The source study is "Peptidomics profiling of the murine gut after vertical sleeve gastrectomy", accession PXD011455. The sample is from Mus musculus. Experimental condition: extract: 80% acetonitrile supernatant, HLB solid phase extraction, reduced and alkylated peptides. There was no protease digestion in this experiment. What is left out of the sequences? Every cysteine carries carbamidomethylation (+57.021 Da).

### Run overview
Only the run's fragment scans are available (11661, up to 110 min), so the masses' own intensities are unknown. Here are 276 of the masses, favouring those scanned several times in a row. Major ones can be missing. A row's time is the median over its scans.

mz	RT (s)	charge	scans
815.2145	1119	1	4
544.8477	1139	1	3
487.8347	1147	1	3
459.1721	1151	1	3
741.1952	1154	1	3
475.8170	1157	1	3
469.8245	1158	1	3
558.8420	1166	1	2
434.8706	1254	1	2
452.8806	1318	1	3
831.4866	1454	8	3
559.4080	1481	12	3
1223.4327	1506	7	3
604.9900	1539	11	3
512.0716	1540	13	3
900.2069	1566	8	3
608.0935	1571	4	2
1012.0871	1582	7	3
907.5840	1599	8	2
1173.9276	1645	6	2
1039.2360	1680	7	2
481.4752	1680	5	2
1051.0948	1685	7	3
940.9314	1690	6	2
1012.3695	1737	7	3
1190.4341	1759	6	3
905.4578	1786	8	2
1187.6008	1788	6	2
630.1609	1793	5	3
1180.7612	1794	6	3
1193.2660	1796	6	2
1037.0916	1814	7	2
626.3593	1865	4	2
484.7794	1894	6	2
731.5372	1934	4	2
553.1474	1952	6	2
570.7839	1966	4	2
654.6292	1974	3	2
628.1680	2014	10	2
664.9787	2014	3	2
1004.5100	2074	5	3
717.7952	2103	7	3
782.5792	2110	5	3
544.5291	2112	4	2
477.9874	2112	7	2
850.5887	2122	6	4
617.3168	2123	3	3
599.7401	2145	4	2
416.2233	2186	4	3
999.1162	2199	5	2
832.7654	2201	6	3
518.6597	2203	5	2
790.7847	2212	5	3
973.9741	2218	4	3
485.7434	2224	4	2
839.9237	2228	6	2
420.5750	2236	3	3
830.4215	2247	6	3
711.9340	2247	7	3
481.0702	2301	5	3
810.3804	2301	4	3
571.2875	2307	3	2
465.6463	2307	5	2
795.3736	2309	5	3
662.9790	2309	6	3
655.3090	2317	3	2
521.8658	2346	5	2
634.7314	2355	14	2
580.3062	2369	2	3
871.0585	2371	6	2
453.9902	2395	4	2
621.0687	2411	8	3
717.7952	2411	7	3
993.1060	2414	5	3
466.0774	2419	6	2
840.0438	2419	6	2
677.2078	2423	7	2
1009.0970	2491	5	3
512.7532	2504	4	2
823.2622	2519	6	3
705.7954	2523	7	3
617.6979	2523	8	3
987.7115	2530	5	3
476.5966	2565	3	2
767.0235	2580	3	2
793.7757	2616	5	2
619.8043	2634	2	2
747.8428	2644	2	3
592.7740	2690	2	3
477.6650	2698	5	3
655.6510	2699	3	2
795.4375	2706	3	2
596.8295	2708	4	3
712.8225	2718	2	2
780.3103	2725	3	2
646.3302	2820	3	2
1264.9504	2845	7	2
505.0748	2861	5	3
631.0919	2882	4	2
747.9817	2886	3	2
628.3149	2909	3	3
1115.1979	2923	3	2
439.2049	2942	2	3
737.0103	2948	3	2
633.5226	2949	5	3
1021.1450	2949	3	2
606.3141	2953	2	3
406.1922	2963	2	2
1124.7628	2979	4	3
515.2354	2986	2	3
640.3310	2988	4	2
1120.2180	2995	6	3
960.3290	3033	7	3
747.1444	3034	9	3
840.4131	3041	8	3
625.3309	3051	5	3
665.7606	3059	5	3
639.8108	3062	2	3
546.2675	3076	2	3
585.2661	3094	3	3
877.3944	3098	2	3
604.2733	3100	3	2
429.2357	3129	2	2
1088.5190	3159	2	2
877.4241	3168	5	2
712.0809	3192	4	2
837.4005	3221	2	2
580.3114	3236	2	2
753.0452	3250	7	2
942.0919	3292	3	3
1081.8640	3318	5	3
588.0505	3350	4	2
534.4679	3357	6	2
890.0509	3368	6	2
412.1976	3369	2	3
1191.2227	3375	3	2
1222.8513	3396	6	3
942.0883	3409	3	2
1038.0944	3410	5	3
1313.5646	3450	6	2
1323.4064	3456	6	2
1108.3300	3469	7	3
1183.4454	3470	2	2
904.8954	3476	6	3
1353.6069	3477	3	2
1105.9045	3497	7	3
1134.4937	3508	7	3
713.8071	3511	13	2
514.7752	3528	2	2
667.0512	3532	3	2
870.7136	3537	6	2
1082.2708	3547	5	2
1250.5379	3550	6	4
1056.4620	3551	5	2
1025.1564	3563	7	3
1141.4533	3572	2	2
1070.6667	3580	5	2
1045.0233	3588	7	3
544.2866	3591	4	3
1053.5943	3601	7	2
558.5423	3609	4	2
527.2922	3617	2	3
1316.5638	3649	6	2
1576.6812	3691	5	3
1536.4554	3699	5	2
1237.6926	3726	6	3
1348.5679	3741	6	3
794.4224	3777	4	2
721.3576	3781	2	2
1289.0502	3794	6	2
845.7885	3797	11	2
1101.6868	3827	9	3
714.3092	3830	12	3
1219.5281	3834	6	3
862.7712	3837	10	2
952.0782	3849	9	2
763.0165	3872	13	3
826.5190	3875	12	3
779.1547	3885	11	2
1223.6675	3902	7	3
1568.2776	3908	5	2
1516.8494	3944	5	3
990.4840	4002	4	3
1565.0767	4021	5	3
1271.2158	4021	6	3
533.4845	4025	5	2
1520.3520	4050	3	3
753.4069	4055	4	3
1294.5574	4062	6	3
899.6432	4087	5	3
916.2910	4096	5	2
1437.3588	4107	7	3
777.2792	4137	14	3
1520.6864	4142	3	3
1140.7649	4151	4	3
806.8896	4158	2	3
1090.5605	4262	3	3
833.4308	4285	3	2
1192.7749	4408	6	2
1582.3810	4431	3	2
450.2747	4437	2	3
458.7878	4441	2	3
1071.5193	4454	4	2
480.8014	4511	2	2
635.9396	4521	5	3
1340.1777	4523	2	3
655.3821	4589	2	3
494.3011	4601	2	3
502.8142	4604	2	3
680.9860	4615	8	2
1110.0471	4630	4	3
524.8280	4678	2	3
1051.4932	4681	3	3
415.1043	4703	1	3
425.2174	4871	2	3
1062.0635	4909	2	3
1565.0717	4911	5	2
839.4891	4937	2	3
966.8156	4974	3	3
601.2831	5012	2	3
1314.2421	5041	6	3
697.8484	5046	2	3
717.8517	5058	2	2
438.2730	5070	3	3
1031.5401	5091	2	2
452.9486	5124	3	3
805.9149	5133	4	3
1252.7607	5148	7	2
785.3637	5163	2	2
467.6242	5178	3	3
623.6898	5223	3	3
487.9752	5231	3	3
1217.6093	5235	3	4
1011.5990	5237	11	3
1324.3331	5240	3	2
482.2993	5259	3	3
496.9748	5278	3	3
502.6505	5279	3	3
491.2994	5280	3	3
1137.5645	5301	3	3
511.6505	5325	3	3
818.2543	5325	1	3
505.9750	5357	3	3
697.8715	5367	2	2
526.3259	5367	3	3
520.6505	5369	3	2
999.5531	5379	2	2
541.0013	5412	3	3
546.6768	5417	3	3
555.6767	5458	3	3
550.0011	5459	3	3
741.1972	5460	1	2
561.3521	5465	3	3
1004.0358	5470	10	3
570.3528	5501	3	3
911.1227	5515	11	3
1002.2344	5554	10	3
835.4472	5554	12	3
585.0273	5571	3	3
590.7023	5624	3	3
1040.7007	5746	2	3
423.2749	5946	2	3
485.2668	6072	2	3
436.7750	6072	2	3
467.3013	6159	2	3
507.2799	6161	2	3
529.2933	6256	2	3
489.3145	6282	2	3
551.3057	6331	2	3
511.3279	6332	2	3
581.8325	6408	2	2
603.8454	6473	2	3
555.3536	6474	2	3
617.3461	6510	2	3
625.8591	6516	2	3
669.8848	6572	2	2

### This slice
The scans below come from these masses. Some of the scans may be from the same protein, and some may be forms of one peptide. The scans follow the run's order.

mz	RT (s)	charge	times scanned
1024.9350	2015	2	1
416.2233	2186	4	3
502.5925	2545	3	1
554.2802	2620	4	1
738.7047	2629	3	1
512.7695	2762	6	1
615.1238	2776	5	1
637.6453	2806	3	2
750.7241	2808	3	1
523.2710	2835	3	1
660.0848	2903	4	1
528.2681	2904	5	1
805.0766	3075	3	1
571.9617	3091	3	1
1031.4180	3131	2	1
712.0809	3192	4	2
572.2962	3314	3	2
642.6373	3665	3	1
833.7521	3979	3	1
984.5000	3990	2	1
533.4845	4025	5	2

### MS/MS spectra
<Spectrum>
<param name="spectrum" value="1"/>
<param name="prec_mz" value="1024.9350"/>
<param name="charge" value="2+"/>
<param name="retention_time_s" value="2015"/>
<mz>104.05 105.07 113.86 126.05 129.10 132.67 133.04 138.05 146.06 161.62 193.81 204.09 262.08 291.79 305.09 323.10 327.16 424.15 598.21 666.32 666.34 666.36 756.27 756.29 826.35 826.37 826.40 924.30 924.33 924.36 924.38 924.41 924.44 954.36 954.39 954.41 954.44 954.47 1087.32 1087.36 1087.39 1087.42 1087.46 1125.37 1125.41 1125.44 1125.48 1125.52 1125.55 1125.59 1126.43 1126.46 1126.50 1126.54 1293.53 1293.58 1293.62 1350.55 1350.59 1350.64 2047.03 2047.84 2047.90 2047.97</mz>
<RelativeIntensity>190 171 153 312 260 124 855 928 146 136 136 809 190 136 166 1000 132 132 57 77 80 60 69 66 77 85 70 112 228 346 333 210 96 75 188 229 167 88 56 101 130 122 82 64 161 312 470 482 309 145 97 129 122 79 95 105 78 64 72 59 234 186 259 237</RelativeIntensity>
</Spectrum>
Candidates:
#1 AVINHMCGAGNPAGTSSTCGS	90%
Source protein: Pancreatic alpha-amylase 2a5 (Amy2a5, P00688)
Peak labels: immonium M at 104.05, immonium C(cam) at 133.04, y3-18 at 305.09, y3 at 323.10, int. PAGT at 327.16, y4 at 424.15, y6 at 598.21, b6 at 666.34, y8 at 756.29, b7 at 826.37, y10 at 924.38, b9 at 954.44, b11 at 1125.48, b13 at 1293.58, b14 at 1350.59

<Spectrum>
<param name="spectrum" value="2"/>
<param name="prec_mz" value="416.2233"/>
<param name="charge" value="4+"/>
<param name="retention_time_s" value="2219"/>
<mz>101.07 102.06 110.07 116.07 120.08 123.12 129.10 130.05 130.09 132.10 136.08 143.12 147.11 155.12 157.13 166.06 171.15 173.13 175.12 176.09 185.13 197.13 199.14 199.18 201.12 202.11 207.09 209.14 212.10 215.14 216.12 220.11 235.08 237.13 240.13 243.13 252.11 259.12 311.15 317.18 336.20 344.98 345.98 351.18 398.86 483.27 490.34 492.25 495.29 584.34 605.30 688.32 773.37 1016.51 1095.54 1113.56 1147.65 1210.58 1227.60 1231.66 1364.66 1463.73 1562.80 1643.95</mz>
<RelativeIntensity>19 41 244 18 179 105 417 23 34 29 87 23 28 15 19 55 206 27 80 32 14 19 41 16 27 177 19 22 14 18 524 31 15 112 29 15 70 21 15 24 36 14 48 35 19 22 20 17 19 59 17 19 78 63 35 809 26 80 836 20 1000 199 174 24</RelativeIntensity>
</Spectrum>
Candidates:
#1 VVVHNPSRPWWER	99%
Source protein: Pancreatic alpha-amylase 2a5 (Amy2a5, P00688)
Peak labels: immonium E at 102.06, immonium H at 110.07, a2 at 171.15, y1 at 175.12, b2 at 199.14, int. VH-28 at 209.14, int. NP at 212.10, int. VH at 237.13, int. HN at 252.11, int. VVH at 336.20, int. VHN at 351.18, y9-18(2+) at 605.30, y5 at 773.37, y7 at 1016.51, y8-18 at 1095.54, y8 at 1113.56, y9-17 at 1210.58, y9 at 1227.60, y10 at 1364.66, y11 at 1463.73, y12 at 1562.80

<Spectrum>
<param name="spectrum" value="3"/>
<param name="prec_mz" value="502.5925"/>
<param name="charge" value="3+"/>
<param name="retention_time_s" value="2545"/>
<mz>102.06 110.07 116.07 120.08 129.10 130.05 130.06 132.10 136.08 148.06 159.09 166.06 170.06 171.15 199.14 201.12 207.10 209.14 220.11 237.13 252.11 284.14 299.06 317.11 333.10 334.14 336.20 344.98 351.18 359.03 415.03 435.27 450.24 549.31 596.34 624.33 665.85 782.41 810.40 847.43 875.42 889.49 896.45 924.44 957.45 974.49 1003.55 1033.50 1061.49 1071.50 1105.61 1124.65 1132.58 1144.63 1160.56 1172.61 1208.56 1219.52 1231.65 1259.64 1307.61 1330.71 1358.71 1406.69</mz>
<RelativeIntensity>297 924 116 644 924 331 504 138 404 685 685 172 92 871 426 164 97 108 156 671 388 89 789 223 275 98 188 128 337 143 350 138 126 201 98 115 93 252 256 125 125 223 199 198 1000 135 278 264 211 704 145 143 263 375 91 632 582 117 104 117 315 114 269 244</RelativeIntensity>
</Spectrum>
Against scan 2, this peptide measures about 156.11 Da lighter. The peaks in common include scan 2's b2. Moved by the same mass: scan 2's y8 to 957.45 (y7 here), y9 to 1071.50 (y8 here), y10 to 1208.56 (y9 here), y11 to 1307.61 (y10 here), y12 to 1406.69 (y11 here).
Candidates:
#1 VVVHNPSRPWWE	99%
Source protein: Pancreatic alpha-amylase 2a5 (Amy2a5, P00688)
Peak labels: immonium E at 102.06, immonium H at 110.07, y1-18 at 130.05, y1 at 148.06, immonium W at 159.09, a2 at 171.15, b2 at 199.14, int. VH-28 at 209.14, int. VH at 237.13, int. HN at 252.11, int. PW at 284.14, y2 at 334.14, int. VVH at 336.20, int. VHN at 351.18, b4 at 435.27, int. VVHN at 450.24, b5 at 549.31, int. PSRPW at 624.33, int. PSRPWW at 810.40, b8 at 889.49, y7 at 957.45, y8 at 1071.50, a10 at 1144.63, b10 at 1172.61, y9 at 1208.56, y10 at 1307.61, a11 at 1330.71, b11 at 1358.71, y11 at 1406.69

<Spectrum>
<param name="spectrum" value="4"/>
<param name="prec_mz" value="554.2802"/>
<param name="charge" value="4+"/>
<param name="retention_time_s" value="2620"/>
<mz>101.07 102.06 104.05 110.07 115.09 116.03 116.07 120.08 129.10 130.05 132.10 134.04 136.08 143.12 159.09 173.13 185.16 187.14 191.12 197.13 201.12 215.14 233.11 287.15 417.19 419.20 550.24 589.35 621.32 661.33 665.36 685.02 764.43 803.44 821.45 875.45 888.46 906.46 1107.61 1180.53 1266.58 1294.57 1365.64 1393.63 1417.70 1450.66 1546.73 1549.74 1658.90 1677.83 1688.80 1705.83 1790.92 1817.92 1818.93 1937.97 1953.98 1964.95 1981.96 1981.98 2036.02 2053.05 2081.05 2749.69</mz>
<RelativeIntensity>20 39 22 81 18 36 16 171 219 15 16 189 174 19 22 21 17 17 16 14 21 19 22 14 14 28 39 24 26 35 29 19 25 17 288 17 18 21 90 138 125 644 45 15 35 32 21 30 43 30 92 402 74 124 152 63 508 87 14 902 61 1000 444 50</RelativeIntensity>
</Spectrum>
Candidates:
#1 FRDMVTRCNNVGVRIYVD	99%
Source protein: Pancreatic alpha-amylase 2a5 (Amy2a5, P00688)
Peak labels: immonium M at 104.05, y1-18 at 116.03, immonium F at 120.08, y1 at 134.04, immonium Y at 136.08, int. VT-28 at 173.13, int. VT at 201.12, y2 at 233.11, b2-17 at 287.15, b3 at 419.20, b4 at 550.24, b16(3+) at 661.33, y5 at 665.36, y6 at 764.43, y7-18 at 803.44, y7 at 821.45, b7-18 at 888.46, b7 at 906.46, b9 at 1180.53, a10 at 1266.58, b10 at 1294.57, b11 at 1393.63, b12 at 1450.66, b13 at 1549.74, a14 at 1677.83, b14-17 at 1688.80, b14 at 1705.83, a15 at 1790.92, b15 at 1818.93, a16 at 1953.98, b16-17 at 1964.95, b16 at 1981.98, a17 at 2053.05, b17 at 2081.05

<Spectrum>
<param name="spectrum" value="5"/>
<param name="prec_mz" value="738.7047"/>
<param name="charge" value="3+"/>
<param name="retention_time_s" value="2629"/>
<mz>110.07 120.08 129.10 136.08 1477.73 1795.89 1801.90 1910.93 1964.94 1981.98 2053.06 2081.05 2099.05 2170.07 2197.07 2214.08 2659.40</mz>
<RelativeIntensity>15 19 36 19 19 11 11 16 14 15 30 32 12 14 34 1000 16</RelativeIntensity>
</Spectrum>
Candidates:
#1 FRDMVTRCNNVGVRIYVD	60%
Source protein: Pancreatic alpha-amylase 2a5 (Amy2a5, P00688), if the peptide is right
Peak labels: immonium F at 120.08, immonium Y at 136.08, y15 at 1795.89, b15-17 at 1801.90, y16 at 1910.93, b16-17 at 1964.94, b16 at 1981.98, a17 at 2053.06, b17 at 2081.05, p at 2214.08

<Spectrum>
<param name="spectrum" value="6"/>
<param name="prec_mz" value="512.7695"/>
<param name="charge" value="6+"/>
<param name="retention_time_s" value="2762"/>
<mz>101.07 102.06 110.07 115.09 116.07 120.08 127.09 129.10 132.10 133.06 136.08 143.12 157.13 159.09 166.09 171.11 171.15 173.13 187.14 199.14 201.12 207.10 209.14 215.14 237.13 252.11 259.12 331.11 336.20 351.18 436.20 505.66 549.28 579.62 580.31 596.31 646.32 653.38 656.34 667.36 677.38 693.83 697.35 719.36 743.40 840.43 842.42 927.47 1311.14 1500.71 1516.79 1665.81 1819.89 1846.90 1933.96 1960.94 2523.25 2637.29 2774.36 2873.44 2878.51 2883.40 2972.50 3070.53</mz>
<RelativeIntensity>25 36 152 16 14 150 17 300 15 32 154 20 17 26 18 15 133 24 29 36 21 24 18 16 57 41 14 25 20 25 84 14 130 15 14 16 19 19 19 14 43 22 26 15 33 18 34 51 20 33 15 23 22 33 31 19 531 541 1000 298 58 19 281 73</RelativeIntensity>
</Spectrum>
Against scan 2, the neutral mass is about 1409.71 Da heavier. Recurring here: scan 2's b2. Moved by the same mass: that scan's y8 to 2523.25 (y19 here), y9 to 2637.29 (y20 here), y10 to 2774.36 (y21 here), y11 to 2873.44 (y22 here), y12 to 2972.50 (y23 here).
Candidates:
#1 VVVHNPSRPWWERYQPISYKICTR	90%
Source protein: Pancreatic alpha-amylase 2a5 (Amy2a5, P00688)
Peak labels: immonium Q at 101.07, immonium E at 102.06, immonium H at 110.07, immonium Y at 136.08, immonium W at 159.09, a2 at 171.15, int. IS-28 at 173.13, b2 at 199.14, int. IS at 201.12, int. VH-28 at 209.14, int. VH at 237.13, int. HN at 252.11, int. VVH at 336.20, int. VHN at 351.18, y3 at 436.20, y4 at 549.28, y5 at 677.38, y6 at 840.43, y7 at 927.47, y19 at 2523.25, y20 at 2637.29, y21 at 2774.36, y22 at 2873.44, y23 at 2972.50

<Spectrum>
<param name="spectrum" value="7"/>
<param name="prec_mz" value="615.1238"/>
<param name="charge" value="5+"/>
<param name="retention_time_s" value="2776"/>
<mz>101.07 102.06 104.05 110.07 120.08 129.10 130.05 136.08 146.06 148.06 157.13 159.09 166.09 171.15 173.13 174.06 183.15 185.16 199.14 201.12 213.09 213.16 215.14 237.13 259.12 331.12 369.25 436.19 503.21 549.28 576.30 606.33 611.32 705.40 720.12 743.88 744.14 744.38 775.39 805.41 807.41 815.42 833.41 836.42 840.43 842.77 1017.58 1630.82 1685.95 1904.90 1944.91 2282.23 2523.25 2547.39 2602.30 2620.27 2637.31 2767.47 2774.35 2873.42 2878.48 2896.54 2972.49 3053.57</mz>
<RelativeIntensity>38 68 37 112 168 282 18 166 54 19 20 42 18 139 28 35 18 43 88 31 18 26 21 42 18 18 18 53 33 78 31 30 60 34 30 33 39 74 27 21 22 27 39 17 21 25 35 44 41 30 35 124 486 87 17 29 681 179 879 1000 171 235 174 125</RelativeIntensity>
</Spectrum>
Same neutral mass as scan 6, at another charge and at about the same time. Recurring here: scan 6's b2, y3, y4, y6, y20, y21, y22 and y23.
Candidates:
#1 VVVHNPSRPWWERYQPISYKICTR	90%
Source protein: Pancreatic alpha-amylase 2a5 (Amy2a5, P00688)
Peak labels: immonium Q at 101.07, immonium E at 102.06, immonium H at 110.07, immonium Y at 136.08, immonium W at 159.09, a2 at 171.15, int. IS-28 at 173.13, b2 at 199.14, int. IS at 201.12, int. VH at 237.13, y3 at 436.19, y4 at 549.28, b12(2+) at 744.38, y6 at 840.43, y20-17 at 2620.27, y20 at 2637.31, y21 at 2774.35, y22 at 2873.42, y23 at 2972.49

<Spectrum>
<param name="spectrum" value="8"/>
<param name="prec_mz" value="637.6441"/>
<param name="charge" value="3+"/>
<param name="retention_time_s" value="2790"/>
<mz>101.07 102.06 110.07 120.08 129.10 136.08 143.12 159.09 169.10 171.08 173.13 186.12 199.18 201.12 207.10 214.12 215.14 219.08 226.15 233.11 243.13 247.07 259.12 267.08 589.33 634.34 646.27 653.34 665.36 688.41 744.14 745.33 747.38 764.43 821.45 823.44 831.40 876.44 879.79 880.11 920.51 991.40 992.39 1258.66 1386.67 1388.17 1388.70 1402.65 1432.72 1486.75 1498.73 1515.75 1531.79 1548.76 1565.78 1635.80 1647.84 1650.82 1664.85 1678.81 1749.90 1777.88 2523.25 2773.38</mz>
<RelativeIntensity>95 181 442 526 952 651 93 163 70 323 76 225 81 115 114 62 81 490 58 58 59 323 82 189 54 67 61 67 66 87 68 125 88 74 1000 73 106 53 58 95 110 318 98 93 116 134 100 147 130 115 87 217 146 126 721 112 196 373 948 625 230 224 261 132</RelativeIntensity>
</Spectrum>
Relative to scan 4, the neutral mass is about 303.18 Da lighter. Shared peaks include scan 4's y2, y5, y6 and y7. Shifted by that mass: scan 4's b10 to 991.40 (b8 here), b14 to 1402.65 (b12 here), b15 to 1515.75 (b13 here), b16 to 1678.81 (b14 here), b17 to 1777.88 (b15 here).
Candidates:
#1 DMVTRCNNVGVRIYVD	99%
Source protein: Pancreatic alpha-amylase 2a5 (Amy2a5, P00688)
Peak labels: immonium Y at 136.08, int. VT-28 at 173.13, int. NV-28 at 186.12, int. VT at 201.12, int. NV at 214.12, a2 at 219.08, y2 at 233.11, b2 at 247.07, y5 at 665.36, y6 at 764.43, y7 at 821.45, y8 at 920.51, b8 at 991.40, b12 at 1402.65, b13-17 at 1498.73, b13 at 1515.75, y13-17 at 1548.76, y13 at 1565.78, a14 at 1650.82, y14 at 1664.85, b14 at 1678.81, b15 at 1777.88

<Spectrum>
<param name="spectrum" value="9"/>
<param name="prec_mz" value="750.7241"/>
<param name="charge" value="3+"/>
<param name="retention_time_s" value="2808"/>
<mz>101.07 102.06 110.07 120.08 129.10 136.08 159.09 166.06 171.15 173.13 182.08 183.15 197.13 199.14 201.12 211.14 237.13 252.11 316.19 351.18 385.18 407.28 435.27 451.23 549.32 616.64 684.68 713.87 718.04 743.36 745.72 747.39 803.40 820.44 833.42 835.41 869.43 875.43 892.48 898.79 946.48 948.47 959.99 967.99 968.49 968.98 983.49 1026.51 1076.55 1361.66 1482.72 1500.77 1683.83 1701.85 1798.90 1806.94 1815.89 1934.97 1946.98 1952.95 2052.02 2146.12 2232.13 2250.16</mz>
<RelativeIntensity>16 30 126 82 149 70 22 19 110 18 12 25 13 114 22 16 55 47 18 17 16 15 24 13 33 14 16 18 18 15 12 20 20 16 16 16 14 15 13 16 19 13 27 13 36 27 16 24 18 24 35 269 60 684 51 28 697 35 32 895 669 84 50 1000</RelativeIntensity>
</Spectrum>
Relative to scan 2, the neutral mass is about 588.29 Da heavier. Shared peaks include that scan's b2. Shifted by that mass: scan 2's y5 to 1361.66 (y10 here), y8 to 1701.85 (y13 here), y9 to 1815.89 (y14 here), y10 to 1952.95 (y15 here), y11 to 2052.02 (y16 here).
Candidates:
#1 VVVHNPSRPWWERYQPIS	90%
Source protein: Pancreatic alpha-amylase 2a5 (Amy2a5, P00688)
Peak labels: immonium E at 102.06, immonium H at 110.07, immonium Y at 136.08, immonium W at 159.09, a2 at 171.15, int. PI-28 at 183.15, b2 at 199.14, y2-18 at 201.12, int. PI at 211.14, int. VH at 237.13, int. HN at 252.11, y3 at 316.19, int. VHN at 351.18, a4 at 407.28, b4 at 435.27, b5 at 549.32, y16(3+) at 684.68, y7-17 at 875.43, b15(2+) at 967.99, y16(2+) at 1026.51, y10 at 1361.66, y13-18 at 1683.83, y13 at 1701.85, y14 at 1815.89, b15 at 1934.97, y15 at 1952.95, y16 at 2052.02, p at 2250.16

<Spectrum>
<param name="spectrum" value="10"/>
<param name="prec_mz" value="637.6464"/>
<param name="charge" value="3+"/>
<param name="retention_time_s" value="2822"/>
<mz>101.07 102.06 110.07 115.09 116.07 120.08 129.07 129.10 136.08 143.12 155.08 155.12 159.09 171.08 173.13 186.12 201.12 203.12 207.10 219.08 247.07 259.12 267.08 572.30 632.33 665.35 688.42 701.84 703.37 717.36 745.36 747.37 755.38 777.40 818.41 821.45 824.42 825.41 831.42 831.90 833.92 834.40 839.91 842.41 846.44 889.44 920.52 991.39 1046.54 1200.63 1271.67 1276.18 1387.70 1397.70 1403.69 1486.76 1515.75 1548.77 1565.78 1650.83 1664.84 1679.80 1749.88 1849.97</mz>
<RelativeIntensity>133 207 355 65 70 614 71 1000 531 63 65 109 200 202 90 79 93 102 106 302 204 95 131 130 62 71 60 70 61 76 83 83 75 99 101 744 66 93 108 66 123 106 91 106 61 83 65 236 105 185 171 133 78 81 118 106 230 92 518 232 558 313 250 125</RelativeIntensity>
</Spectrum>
The same precursor as scan 8. The peaks in common include scan 8's b2, b8, b13, y7, y8, y13 and y14.
Candidates:
#1 DMVTRCNNVGVRIYVD	99%
Source protein: Pancreatic alpha-amylase 2a5 (Amy2a5, P00688)
Peak labels: immonium Y at 136.08, a2 at 219.08, b2 at 247.07, b12(2+) at 701.84, y7 at 821.45, y14-17(2+) at 824.42, b14(2+) at 839.91, b15(2+) at 889.44, y8 at 920.52, b8 at 991.39, b13 at 1515.75, y13 at 1565.78, y14 at 1664.84

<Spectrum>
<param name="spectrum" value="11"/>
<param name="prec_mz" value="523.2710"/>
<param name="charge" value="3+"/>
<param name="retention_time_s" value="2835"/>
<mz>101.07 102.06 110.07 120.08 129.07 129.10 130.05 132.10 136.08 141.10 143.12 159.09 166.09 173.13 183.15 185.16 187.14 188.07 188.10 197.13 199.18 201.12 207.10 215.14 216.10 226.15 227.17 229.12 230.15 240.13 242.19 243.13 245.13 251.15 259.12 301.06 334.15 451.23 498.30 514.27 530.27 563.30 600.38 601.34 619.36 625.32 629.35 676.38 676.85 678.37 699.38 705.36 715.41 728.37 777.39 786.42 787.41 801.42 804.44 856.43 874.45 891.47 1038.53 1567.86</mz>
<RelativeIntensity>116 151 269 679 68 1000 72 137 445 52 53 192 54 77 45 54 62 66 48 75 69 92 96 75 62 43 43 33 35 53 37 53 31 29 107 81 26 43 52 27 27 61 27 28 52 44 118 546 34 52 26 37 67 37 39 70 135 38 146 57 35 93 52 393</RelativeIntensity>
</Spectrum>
Candidates:
#1 NTKWFSQGSRPFI	99%
Source protein: Pancreatic alpha-amylase 2a5 (Amy2a5, P00688) (or a close relative)
Peak labels: immonium F at 120.08, y1 at 132.10, immonium W at 159.09, a2 at 188.10, b2 at 216.10, b4 at 530.27, int. TKWF at 563.30, y5-18 at 601.34, y5 at 619.36, y6 at 676.38, y11(2+) at 676.85, y7-18 at 786.42, y7-17 at 787.41, y7 at 804.44, y8-17 at 874.45, y8 at 891.47, y9 at 1038.53

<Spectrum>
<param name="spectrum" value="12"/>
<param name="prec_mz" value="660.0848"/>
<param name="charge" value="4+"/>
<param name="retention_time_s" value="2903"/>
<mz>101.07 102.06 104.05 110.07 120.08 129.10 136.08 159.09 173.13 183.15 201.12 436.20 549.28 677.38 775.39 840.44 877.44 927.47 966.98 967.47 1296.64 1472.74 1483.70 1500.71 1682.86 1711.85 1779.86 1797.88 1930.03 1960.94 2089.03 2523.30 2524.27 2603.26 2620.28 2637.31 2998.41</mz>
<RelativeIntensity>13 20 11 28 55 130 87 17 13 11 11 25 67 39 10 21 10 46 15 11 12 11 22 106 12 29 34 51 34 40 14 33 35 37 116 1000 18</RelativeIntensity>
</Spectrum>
Against scan 6, the neutral mass is about 434.26 Da lighter. The peaks in common include scan 6's y3, y4, y5, y6, y7 and y19.
Candidates:
#1 NPSRPWWERYQPISYKICTR	90%
Source protein: Pancreatic alpha-amylase 2a5 (Amy2a5, P00688)
Peak labels: immonium E at 102.06, immonium Y at 136.08, immonium W at 159.09, y3 at 436.20, y4 at 549.28, y5 at 677.38, y6 at 840.44, y7 at 927.47, b11-17 at 1483.70, b11 at 1500.71, b14-18 at 1779.86, b14 at 1797.88, b15 at 1960.94, b16 at 2089.03, y19 at 2523.30, p at 2637.31

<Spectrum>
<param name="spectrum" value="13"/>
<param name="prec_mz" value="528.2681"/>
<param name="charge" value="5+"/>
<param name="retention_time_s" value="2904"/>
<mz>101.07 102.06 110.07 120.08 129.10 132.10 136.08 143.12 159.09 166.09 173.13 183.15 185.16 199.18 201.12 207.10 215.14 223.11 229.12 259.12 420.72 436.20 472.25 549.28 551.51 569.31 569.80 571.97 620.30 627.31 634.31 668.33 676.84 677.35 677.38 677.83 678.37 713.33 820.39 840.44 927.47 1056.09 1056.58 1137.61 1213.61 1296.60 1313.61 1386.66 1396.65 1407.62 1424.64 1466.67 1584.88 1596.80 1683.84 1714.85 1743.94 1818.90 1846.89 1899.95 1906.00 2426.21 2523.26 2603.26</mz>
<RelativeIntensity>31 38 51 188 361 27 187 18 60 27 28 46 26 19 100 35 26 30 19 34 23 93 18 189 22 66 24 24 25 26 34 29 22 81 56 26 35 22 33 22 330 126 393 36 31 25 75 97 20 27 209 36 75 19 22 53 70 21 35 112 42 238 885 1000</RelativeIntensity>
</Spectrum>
The same neutral mass as scan 12, in a different charge state and at about the same time. Shared peaks include scan 12's y3, y4, y5, y6, y7 and y19.
Candidates:
#1 NPSRPWWERYQPISYKICTR	99%
Source protein: Pancreatic alpha-amylase 2a5 (Amy2a5, P00688)
Peak labels: immonium Q at 101.07, immonium E at 102.06, immonium Y at 136.08, immonium W at 159.09, y6(2+) at 420.72, y3 at 436.20, y4 at 549.28, y9(2+) at 569.31, y13(3+) at 571.97, y5 at 677.38, b10-18(2+) at 677.83, y6 at 840.44, y7 at 927.47, y9 at 1137.61, y18(2+) at 1213.61, y14 at 1899.95, y18 at 2426.21, y19 at 2523.26

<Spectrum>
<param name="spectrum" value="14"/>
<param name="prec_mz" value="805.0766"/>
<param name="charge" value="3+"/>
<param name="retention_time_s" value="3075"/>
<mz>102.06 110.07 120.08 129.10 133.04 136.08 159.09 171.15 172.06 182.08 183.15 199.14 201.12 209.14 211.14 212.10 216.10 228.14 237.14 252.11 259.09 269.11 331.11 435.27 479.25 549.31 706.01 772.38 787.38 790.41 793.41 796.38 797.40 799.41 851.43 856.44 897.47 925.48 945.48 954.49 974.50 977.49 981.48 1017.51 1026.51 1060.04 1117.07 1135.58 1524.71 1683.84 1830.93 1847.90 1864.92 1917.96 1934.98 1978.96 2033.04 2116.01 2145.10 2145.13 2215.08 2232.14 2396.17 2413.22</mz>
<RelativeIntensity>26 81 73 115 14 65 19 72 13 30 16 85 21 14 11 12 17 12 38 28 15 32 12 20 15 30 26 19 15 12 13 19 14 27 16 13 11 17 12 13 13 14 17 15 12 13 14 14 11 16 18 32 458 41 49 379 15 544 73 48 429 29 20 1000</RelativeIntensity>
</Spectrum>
Compared with scan 9, the neutral mass is about 163.06 Da heavier. Recurring here: that scan's b2, b4, b5 and b15. Shifted by that mass: that scan's y3 to 479.25 (y4 here), y13 to 1864.92 (y14 here), y14 to 1978.96 (y15 here), y15 to 2116.01 (y16 here), y16 to 2215.08 (y17 here).
Candidates:
#1 VVVHNPSRPWWERYQPISY	90%
Source protein: Pancreatic alpha-amylase 2a5 (Amy2a5, P00688)
Peak labels: immonium E at 102.06, immonium H at 110.07, immonium Y at 136.08, immonium W at 159.09, a2 at 171.15, y1 at 182.08, int. PI-28 at 183.15, b2 at 199.14, int. IS at 201.12, int. VH-28 at 209.14, int. PI at 211.14, int. NP at 212.10, int. VH at 237.14, int. HN at 252.11, y2 at 269.11, b4 at 435.27, y4 at 479.25, b5 at 549.31, y16(3+) at 706.01, p-17(3+) at 799.41, y15-17(2+) at 981.48, y14-17 at 1847.90, y14 at 1864.92, b15-17 at 1917.96, b15 at 1934.98, y15 at 1978.96, y16 at 2116.01, b17 at 2145.10, y17 at 2215.08, b18 at 2232.14, p at 2413.22

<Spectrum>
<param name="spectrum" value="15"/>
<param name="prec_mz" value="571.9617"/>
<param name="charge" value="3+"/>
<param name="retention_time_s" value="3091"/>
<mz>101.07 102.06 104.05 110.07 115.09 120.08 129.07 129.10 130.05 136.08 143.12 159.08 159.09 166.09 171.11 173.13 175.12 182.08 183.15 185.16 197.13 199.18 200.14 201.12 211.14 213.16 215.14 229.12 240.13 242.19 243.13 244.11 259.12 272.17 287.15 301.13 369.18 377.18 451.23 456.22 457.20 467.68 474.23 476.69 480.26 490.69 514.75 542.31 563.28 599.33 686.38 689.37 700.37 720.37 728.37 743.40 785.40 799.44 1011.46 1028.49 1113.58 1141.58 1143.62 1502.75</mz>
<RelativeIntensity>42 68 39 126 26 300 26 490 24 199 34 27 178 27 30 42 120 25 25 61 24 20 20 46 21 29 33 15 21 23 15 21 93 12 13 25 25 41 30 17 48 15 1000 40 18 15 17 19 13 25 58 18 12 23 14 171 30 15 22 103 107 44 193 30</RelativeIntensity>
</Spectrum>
Candidates:
#1 LKNWGEGWGLVPSDR	99%
Source protein: Pancreatic alpha-amylase 2a5 (Amy2a5, P00688)
Peak labels: immonium E at 102.06, int. GL-28 at 143.12, immonium W at 159.09, int. GL at 171.11, y1 at 175.12, int. LV-28 at 185.16, int. VP at 197.13, int. LV at 213.16, b2 at 242.19, int. WG at 244.11, y5(2+) at 287.15, int. NW at 301.13, y3 at 377.18, y4-18 at 456.22, y4-17 at 457.20, y4 at 474.23, b9(2+) at 514.75, b4 at 542.31, b5 at 599.33, y6 at 686.38, a6 at 700.37, b6 at 728.37, y7 at 743.40, b7 at 785.40, b9-17 at 1011.46, b9 at 1028.49, a10 at 1113.58, b10 at 1141.58

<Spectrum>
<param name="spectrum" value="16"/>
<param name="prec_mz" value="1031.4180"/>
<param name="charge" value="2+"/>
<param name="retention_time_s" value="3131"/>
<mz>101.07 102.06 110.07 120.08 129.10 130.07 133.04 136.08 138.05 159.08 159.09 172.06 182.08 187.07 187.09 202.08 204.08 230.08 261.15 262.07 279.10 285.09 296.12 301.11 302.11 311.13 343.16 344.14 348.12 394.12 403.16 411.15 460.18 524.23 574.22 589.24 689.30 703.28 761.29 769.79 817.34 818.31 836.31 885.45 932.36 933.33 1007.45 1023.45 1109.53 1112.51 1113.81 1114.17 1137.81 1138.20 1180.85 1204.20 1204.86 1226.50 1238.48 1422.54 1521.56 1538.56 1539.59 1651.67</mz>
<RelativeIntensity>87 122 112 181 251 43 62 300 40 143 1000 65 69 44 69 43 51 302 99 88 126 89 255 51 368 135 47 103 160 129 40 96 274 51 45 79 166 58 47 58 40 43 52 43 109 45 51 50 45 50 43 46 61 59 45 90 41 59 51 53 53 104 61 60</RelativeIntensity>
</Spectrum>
Candidates:
#1 SAWDFNDNKCNGEIDNY	99%
Source protein: Pancreatic alpha-amylase 2a5 (Amy2a5, P00688)
Peak labels: immonium E at 102.06, immonium F at 120.08, immonium C(cam) at 133.04, immonium Y at 136.08, b2 at 159.08, immonium W at 159.09, y1 at 182.08, int. GE at 187.07, int. ND-28 at 202.08, int. ND at 230.08, y2-17 at 279.10, y2 at 296.12, int. WD at 302.11, int. IDN at 343.16, y3-17 at 394.12, y3 at 411.15, b4 at 460.18, y4 at 524.23, b5-18 at 589.24, b6-18 at 703.28, b13-17(2+) at 761.29, b13(2+) at 769.79, b14-18(2+) at 817.34, b7-18 at 818.31, b7 at 836.31, b8-18 at 932.36, b8-17 at 933.33, y10 at 1226.50, b10 at 1238.48, b13-17 at 1521.56, b14 at 1651.67

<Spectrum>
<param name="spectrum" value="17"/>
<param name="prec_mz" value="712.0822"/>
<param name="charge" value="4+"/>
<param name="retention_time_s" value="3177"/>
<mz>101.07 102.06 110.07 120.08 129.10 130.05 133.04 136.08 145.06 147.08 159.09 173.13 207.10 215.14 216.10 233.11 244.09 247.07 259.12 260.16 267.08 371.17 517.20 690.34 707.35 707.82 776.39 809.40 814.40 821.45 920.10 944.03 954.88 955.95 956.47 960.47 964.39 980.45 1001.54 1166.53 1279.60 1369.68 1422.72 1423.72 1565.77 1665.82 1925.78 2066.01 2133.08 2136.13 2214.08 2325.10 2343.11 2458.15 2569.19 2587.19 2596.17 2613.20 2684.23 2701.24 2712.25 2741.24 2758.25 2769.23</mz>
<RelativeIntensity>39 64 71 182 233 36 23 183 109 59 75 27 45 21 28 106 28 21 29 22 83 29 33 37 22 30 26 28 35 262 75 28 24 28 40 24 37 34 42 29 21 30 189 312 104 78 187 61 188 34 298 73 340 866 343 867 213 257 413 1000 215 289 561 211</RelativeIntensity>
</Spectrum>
Against scan 4, the neutral mass is about 631.21 Da heavier. Recurring here: scan 4's y2 and y7. Moved by the same mass: scan 4's b10 to 1925.78 (b16 here), b16 to 2613.20 (b22 here), b17 to 2712.25 (b23 here).
Candidates:
#1 SGNEDEFRDMVTRCNNVGVRIYVD	99%
Source protein: Pancreatic alpha-amylase 2a5 (Amy2a5, P00688)
Peak labels: immonium E at 102.06, immonium F at 120.08, immonium C(cam) at 133.04, immonium Y at 136.08, b2 at 145.06, int. NE-28 at 216.10, y2 at 233.11, int. NE at 244.09, int. DM at 247.07, b9-17(2+) at 517.20, p-17(4+) at 707.82, y7 at 821.45, y23(3+) at 920.10, b16-17(2+) at 954.88, y16(2+) at 955.95, y13 at 1565.77, b16 at 1925.78, y18 at 2214.08, y19-18 at 2325.10, y19 at 2343.11, y20 at 2458.15, y21-18 at 2569.19, y21 at 2587.19, b22-17 at 2596.17, b22 at 2613.20, y22-17 at 2684.23, y22 at 2701.24, b23 at 2712.25, y23-17 at 2741.24, y23 at 2758.25

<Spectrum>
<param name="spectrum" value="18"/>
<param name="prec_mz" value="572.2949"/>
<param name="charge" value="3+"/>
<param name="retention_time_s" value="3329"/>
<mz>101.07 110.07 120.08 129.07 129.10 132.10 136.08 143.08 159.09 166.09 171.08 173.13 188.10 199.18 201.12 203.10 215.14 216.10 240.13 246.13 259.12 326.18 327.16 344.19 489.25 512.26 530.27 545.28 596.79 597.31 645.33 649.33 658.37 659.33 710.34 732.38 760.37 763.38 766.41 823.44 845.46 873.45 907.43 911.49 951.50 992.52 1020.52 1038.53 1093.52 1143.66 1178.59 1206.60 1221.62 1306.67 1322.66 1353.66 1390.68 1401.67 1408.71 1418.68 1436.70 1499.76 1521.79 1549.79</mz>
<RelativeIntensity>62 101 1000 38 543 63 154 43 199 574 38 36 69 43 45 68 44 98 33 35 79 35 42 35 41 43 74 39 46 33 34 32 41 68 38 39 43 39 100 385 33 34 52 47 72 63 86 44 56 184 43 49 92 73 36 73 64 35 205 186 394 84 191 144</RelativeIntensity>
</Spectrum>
Relative to scan 11, this peptide measures about 147.07 Da heavier. Recurring here: that scan's b2 and b4. Moved by the same mass: that scan's y6 to 823.44 (y7 here), y7 to 951.50 (y8 here), y8 to 1038.53 (y9 here).
Candidates:
#1 NTKWFSQGSRPFIF	99%
Source protein: Pancreatic alpha-amylase 2a5 (Amy2a5, P00688) (or a close relative)
Peak labels: immonium Q at 101.07, immonium F at 120.08, immonium W at 159.09, y1 at 166.09, a2 at 188.10, b2 at 216.10, b3-18 at 326.18, b3-17 at 327.16, b3 at 344.19, b4-18 at 512.26, b4 at 530.27, b10(2+) at 596.79, b11(2+) at 645.33, b5-18 at 659.33, b12-17(2+) at 710.34, b13-18(2+) at 766.41, y7 at 823.44, y8 at 951.50, y9-18 at 1020.52, y9 at 1038.53, y11-18 at 1353.66, a12 at 1408.71, b12-18 at 1418.68, b12 at 1436.70, y12 at 1499.76, a13 at 1521.79, b13 at 1549.79

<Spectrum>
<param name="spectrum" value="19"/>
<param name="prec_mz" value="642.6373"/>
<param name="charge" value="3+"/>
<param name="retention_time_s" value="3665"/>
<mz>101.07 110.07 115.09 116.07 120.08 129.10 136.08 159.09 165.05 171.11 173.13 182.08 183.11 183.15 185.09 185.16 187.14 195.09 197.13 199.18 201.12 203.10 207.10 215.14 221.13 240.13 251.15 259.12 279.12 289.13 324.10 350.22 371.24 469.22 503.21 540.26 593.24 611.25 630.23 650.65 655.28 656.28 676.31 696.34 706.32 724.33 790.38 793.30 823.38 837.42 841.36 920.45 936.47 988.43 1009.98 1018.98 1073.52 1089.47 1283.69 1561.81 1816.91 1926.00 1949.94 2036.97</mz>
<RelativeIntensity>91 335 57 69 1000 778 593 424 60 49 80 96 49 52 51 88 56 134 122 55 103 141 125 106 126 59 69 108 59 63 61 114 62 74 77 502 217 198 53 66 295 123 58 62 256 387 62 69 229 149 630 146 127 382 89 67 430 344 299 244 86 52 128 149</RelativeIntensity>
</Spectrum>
Candidates:
#1 GHGAGGSSILTFWDARMY	99%
Source protein: Pancreatic alpha-amylase 2a5 (Amy2a5, P00688)
Peak labels: immonium H at 110.07, immonium F at 120.08, immonium Y at 136.08, immonium W at 159.09, int. SI-28 at 173.13, y1 at 182.08, int. SI-18 at 183.11, int. LT-28 at 187.14, b2 at 195.09, int. LT-18 at 197.13, int. SI at 201.12, int. LT at 215.14, y3 at 469.22, y4 at 540.26, b8-18 at 593.24, b8 at 611.25, y5 at 655.28, a9 at 696.34, b9-18 at 706.32, b9 at 724.33, b10 at 837.42, y6 at 841.36, b11-18 at 920.45, y7 at 988.43, y8 at 1089.47

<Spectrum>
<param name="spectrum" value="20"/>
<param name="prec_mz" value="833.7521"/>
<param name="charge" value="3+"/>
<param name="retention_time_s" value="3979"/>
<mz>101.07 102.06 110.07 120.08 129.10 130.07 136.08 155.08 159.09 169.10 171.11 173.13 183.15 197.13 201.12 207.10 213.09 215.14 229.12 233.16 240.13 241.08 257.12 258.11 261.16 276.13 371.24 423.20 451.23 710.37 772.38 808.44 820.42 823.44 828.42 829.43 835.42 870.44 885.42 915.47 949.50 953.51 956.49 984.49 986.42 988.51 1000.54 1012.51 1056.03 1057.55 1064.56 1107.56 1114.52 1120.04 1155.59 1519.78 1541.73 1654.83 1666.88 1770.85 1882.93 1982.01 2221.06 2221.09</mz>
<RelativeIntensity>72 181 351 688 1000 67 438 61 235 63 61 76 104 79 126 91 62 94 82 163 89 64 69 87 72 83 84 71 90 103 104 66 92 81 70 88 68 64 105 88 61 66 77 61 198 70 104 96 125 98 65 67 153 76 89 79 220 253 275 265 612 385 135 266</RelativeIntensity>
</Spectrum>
Candidates:
#1 IFQEVIDLGGEAIKGSEYFGNGR	90%
Source protein: Pancreatic alpha-amylase 2a5 (Amy2a5, P00688)
Peak labels: immonium E at 102.06, immonium F at 120.08, immonium Y at 136.08, int. LG at 171.11, int. EV-28 at 201.12, int. EV at 229.12, a2 at 233.16, int. QE at 258.11, b2 at 261.16, int. FQ at 276.13, b7-17 at 828.42, b16(2+) at 829.43, y17(2+) at 885.42, y9 at 986.42, y20(2+) at 1056.03, y10 at 1114.52, y21(2+) at 1120.04, y15 at 1541.73, y16 at 1654.83, y18 at 1882.93, y19 at 1982.01, y21-18 at 2221.09

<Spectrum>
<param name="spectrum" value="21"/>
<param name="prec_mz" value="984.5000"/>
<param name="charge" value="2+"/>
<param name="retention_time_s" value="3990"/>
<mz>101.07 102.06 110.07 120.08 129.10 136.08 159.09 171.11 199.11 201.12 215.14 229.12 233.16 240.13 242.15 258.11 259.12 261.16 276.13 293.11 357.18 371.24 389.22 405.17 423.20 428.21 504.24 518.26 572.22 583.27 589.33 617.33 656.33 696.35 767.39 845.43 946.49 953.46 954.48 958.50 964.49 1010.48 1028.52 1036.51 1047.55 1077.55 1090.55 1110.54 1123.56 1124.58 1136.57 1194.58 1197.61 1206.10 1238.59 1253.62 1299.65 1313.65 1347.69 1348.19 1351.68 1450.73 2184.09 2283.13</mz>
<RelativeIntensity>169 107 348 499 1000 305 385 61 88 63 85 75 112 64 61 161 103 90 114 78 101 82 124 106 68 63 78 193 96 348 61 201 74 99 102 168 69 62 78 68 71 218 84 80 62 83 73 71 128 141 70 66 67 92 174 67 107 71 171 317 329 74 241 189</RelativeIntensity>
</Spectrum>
Relative to scan 20, this peptide measures about 531.25 Da lighter. Recurring here: scan 20's b2. Shifted by that mass: that scan's y10 to 583.27 (y5 here), y15 to 1010.48 (y10 here), y16 to 1123.56 (y11 here), y18 to 1351.68 (y13 here), y19 to 1450.73 (y14 here).
Candidates:
#1 IFQEVIDLGGEAIKGSEY	99%
Source protein: Pancreatic alpha-amylase 2a5 (Amy2a5, P00688)
Peak labels: immonium E at 102.06, immonium F at 120.08, immonium Y at 136.08, a2 at 233.16, int. GEA at 258.11, b2 at 261.16, y2-18 at 293.11, int. QEV at 357.18, b3 at 389.22, int. FQE at 405.17, int. FQEV at 504.24, b4 at 518.26, y5 at 583.27, b5 at 617.33, y6 at 696.35, y7 at 767.39, b7 at 845.43, y9 at 953.46, y10 at 1010.48, y11 at 1123.56, y12 at 1238.59, y13 at 1351.68, y14 at 1450.73

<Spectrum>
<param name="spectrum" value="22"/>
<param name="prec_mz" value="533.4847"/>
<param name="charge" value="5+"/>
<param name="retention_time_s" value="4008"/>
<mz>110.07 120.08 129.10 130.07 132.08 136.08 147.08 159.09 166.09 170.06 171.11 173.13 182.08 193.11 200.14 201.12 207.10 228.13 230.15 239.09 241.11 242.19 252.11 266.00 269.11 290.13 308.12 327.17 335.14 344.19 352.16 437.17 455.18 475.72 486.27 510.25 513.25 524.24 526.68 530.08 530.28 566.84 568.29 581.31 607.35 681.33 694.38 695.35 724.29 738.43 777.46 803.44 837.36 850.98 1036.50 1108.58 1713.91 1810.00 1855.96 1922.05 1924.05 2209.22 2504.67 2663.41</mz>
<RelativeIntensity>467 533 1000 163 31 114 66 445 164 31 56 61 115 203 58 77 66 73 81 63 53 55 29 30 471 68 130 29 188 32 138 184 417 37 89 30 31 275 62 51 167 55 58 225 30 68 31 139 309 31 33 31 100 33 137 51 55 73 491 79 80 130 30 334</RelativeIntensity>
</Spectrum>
Candidates:
#1 HMWPGDIKAVLDKLHNLNTKWF	99%
Source protein: Pancreatic alpha-amylase 2a5 (Amy2a5, P00688)
Peak labels: immonium H at 110.07, immonium F at 120.08, immonium W at 159.09, y1 at 166.09, int. AV at 171.11, int. KA at 200.14, int. NL at 228.13, int. TK at 230.15, a2 at 241.11, int. IK at 242.19, int. HN at 252.11, b2 at 269.11, int. NTK at 344.19, y2 at 352.16, b3-18 at 437.17, b3 at 455.18, b9-17(2+) at 510.25, p-17(5+) at 530.08, y8(2+) at 530.28, b10(2+) at 568.29, y4 at 581.31, y5 at 695.35, b6 at 724.29, b7 at 837.36, b9 at 1036.50, y15-17 at 1810.00, b16 at 1855.96, y19 at 2209.22

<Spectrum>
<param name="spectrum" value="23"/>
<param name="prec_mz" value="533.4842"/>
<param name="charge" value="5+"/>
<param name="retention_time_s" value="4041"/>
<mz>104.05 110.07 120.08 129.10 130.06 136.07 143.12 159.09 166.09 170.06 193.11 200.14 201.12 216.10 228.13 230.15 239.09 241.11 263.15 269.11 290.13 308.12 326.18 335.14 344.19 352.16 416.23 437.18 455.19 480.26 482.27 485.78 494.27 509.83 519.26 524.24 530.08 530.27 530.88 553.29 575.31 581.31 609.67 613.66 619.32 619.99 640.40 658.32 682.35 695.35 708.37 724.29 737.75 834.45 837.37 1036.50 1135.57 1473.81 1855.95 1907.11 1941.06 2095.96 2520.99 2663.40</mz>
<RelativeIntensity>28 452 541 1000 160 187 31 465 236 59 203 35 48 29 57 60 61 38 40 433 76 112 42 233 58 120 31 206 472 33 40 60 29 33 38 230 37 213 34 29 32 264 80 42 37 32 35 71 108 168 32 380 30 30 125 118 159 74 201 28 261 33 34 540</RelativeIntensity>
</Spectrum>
The same precursor as scan 22. Shared peaks include that scan's b7, b9, b16, y1, y2, y4, y5 and y8(2+).
Candidates:
#1 HMWPGDIKAVLDKLHNLNTKWF	99%
Source protein: Pancreatic alpha-amylase 2a5 (Amy2a5, P00688)
Peak labels: immonium M at 104.05, immonium H at 110.07, immonium F at 120.08, immonium W at 159.09, y1 at 166.09, int. KA at 200.14, int. NT at 216.10, int. NL at 228.13, int. TK at 230.15, a2 at 241.11, b2 at 269.11, int. NTK-18 at 326.18, int. NTK at 344.19, y2 at 352.16, int. TKW at 416.23, b3-18 at 437.18, b3 at 455.19, y3 at 480.26, int. DKLH at 494.27, p-17(5+) at 530.08, y8(2+) at 530.27, y4 at 581.31, y15(3+) at 609.67, b16(3+) at 619.32, b12(2+) at 682.35, y5 at 695.35, y11(2+) at 708.37, b6 at 724.29, b7 at 837.37, b9 at 1036.50, b10 at 1135.57, b16 at 1855.95, p at 2663.40

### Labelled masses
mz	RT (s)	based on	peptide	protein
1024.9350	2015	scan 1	AVINHMCGAGNPAGTSSTCGS	Amy2a5
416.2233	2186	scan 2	VVVHNPSRPWWER	Amy2a5
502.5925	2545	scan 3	VVVHNPSRPWWE	Amy2a5
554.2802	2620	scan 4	FRDMVTRCNNVGVRIYVD	Amy2a5
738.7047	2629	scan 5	FRDMVTRCNNVGVRIYVD (uncertain)	Amy2a5, if the peptide is right
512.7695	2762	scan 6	VVVHNPSRPWWERYQPISYKICTR	Amy2a5
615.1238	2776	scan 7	VVVHNPSRPWWERYQPISYKICTR	Amy2a5
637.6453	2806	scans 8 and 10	DMVTRCNNVGVRIYVD	Amy2a5
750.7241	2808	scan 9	VVVHNPSRPWWERYQPIS	Amy2a5
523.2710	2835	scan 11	NTKWFSQGSRPFI	Amy2a5 (or a close relative)
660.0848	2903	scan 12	NPSRPWWERYQPISYKICTR	Amy2a5
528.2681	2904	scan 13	NPSRPWWERYQPISYKICTR	Amy2a5
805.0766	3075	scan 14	VVVHNPSRPWWERYQPISY	Amy2a5
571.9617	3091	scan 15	LKNWGEGWGLVPSDR	Amy2a5
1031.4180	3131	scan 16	SAWDFNDNKCNGEIDNY	Amy2a5
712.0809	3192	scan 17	SGNEDEFRDMVTRCNNVGVRIYVD	Amy2a5
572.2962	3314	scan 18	NTKWFSQGSRPFIF	Amy2a5 (or a close relative)
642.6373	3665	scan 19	GHGAGGSSILTFWDARMY	Amy2a5
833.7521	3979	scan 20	IFQEVIDLGGEAIKGSEYFGNGR	Amy2a5
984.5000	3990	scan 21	IFQEVIDLGGEAIKGSEY	Amy2a5
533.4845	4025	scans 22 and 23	HMWPGDIKAVLDKLHNLNTKWF	Amy2a5

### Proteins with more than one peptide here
- Scans 1, 2, 3, 4, 6, 7, 8, 9, 10, 11, 12, 13, 14, 15, 16, 17, 18, 19, 20, 21, 22 and 23: 18 peptides of Pancreatic alpha-amylase 2a5 (Amy2a5, P00688). These scans cover residues 64-132, 147-163, 213-264, 289-303 and 316-333 of its 508 residues. 2 of the peptides could also come from a close relative. Scan 5 may belong here too.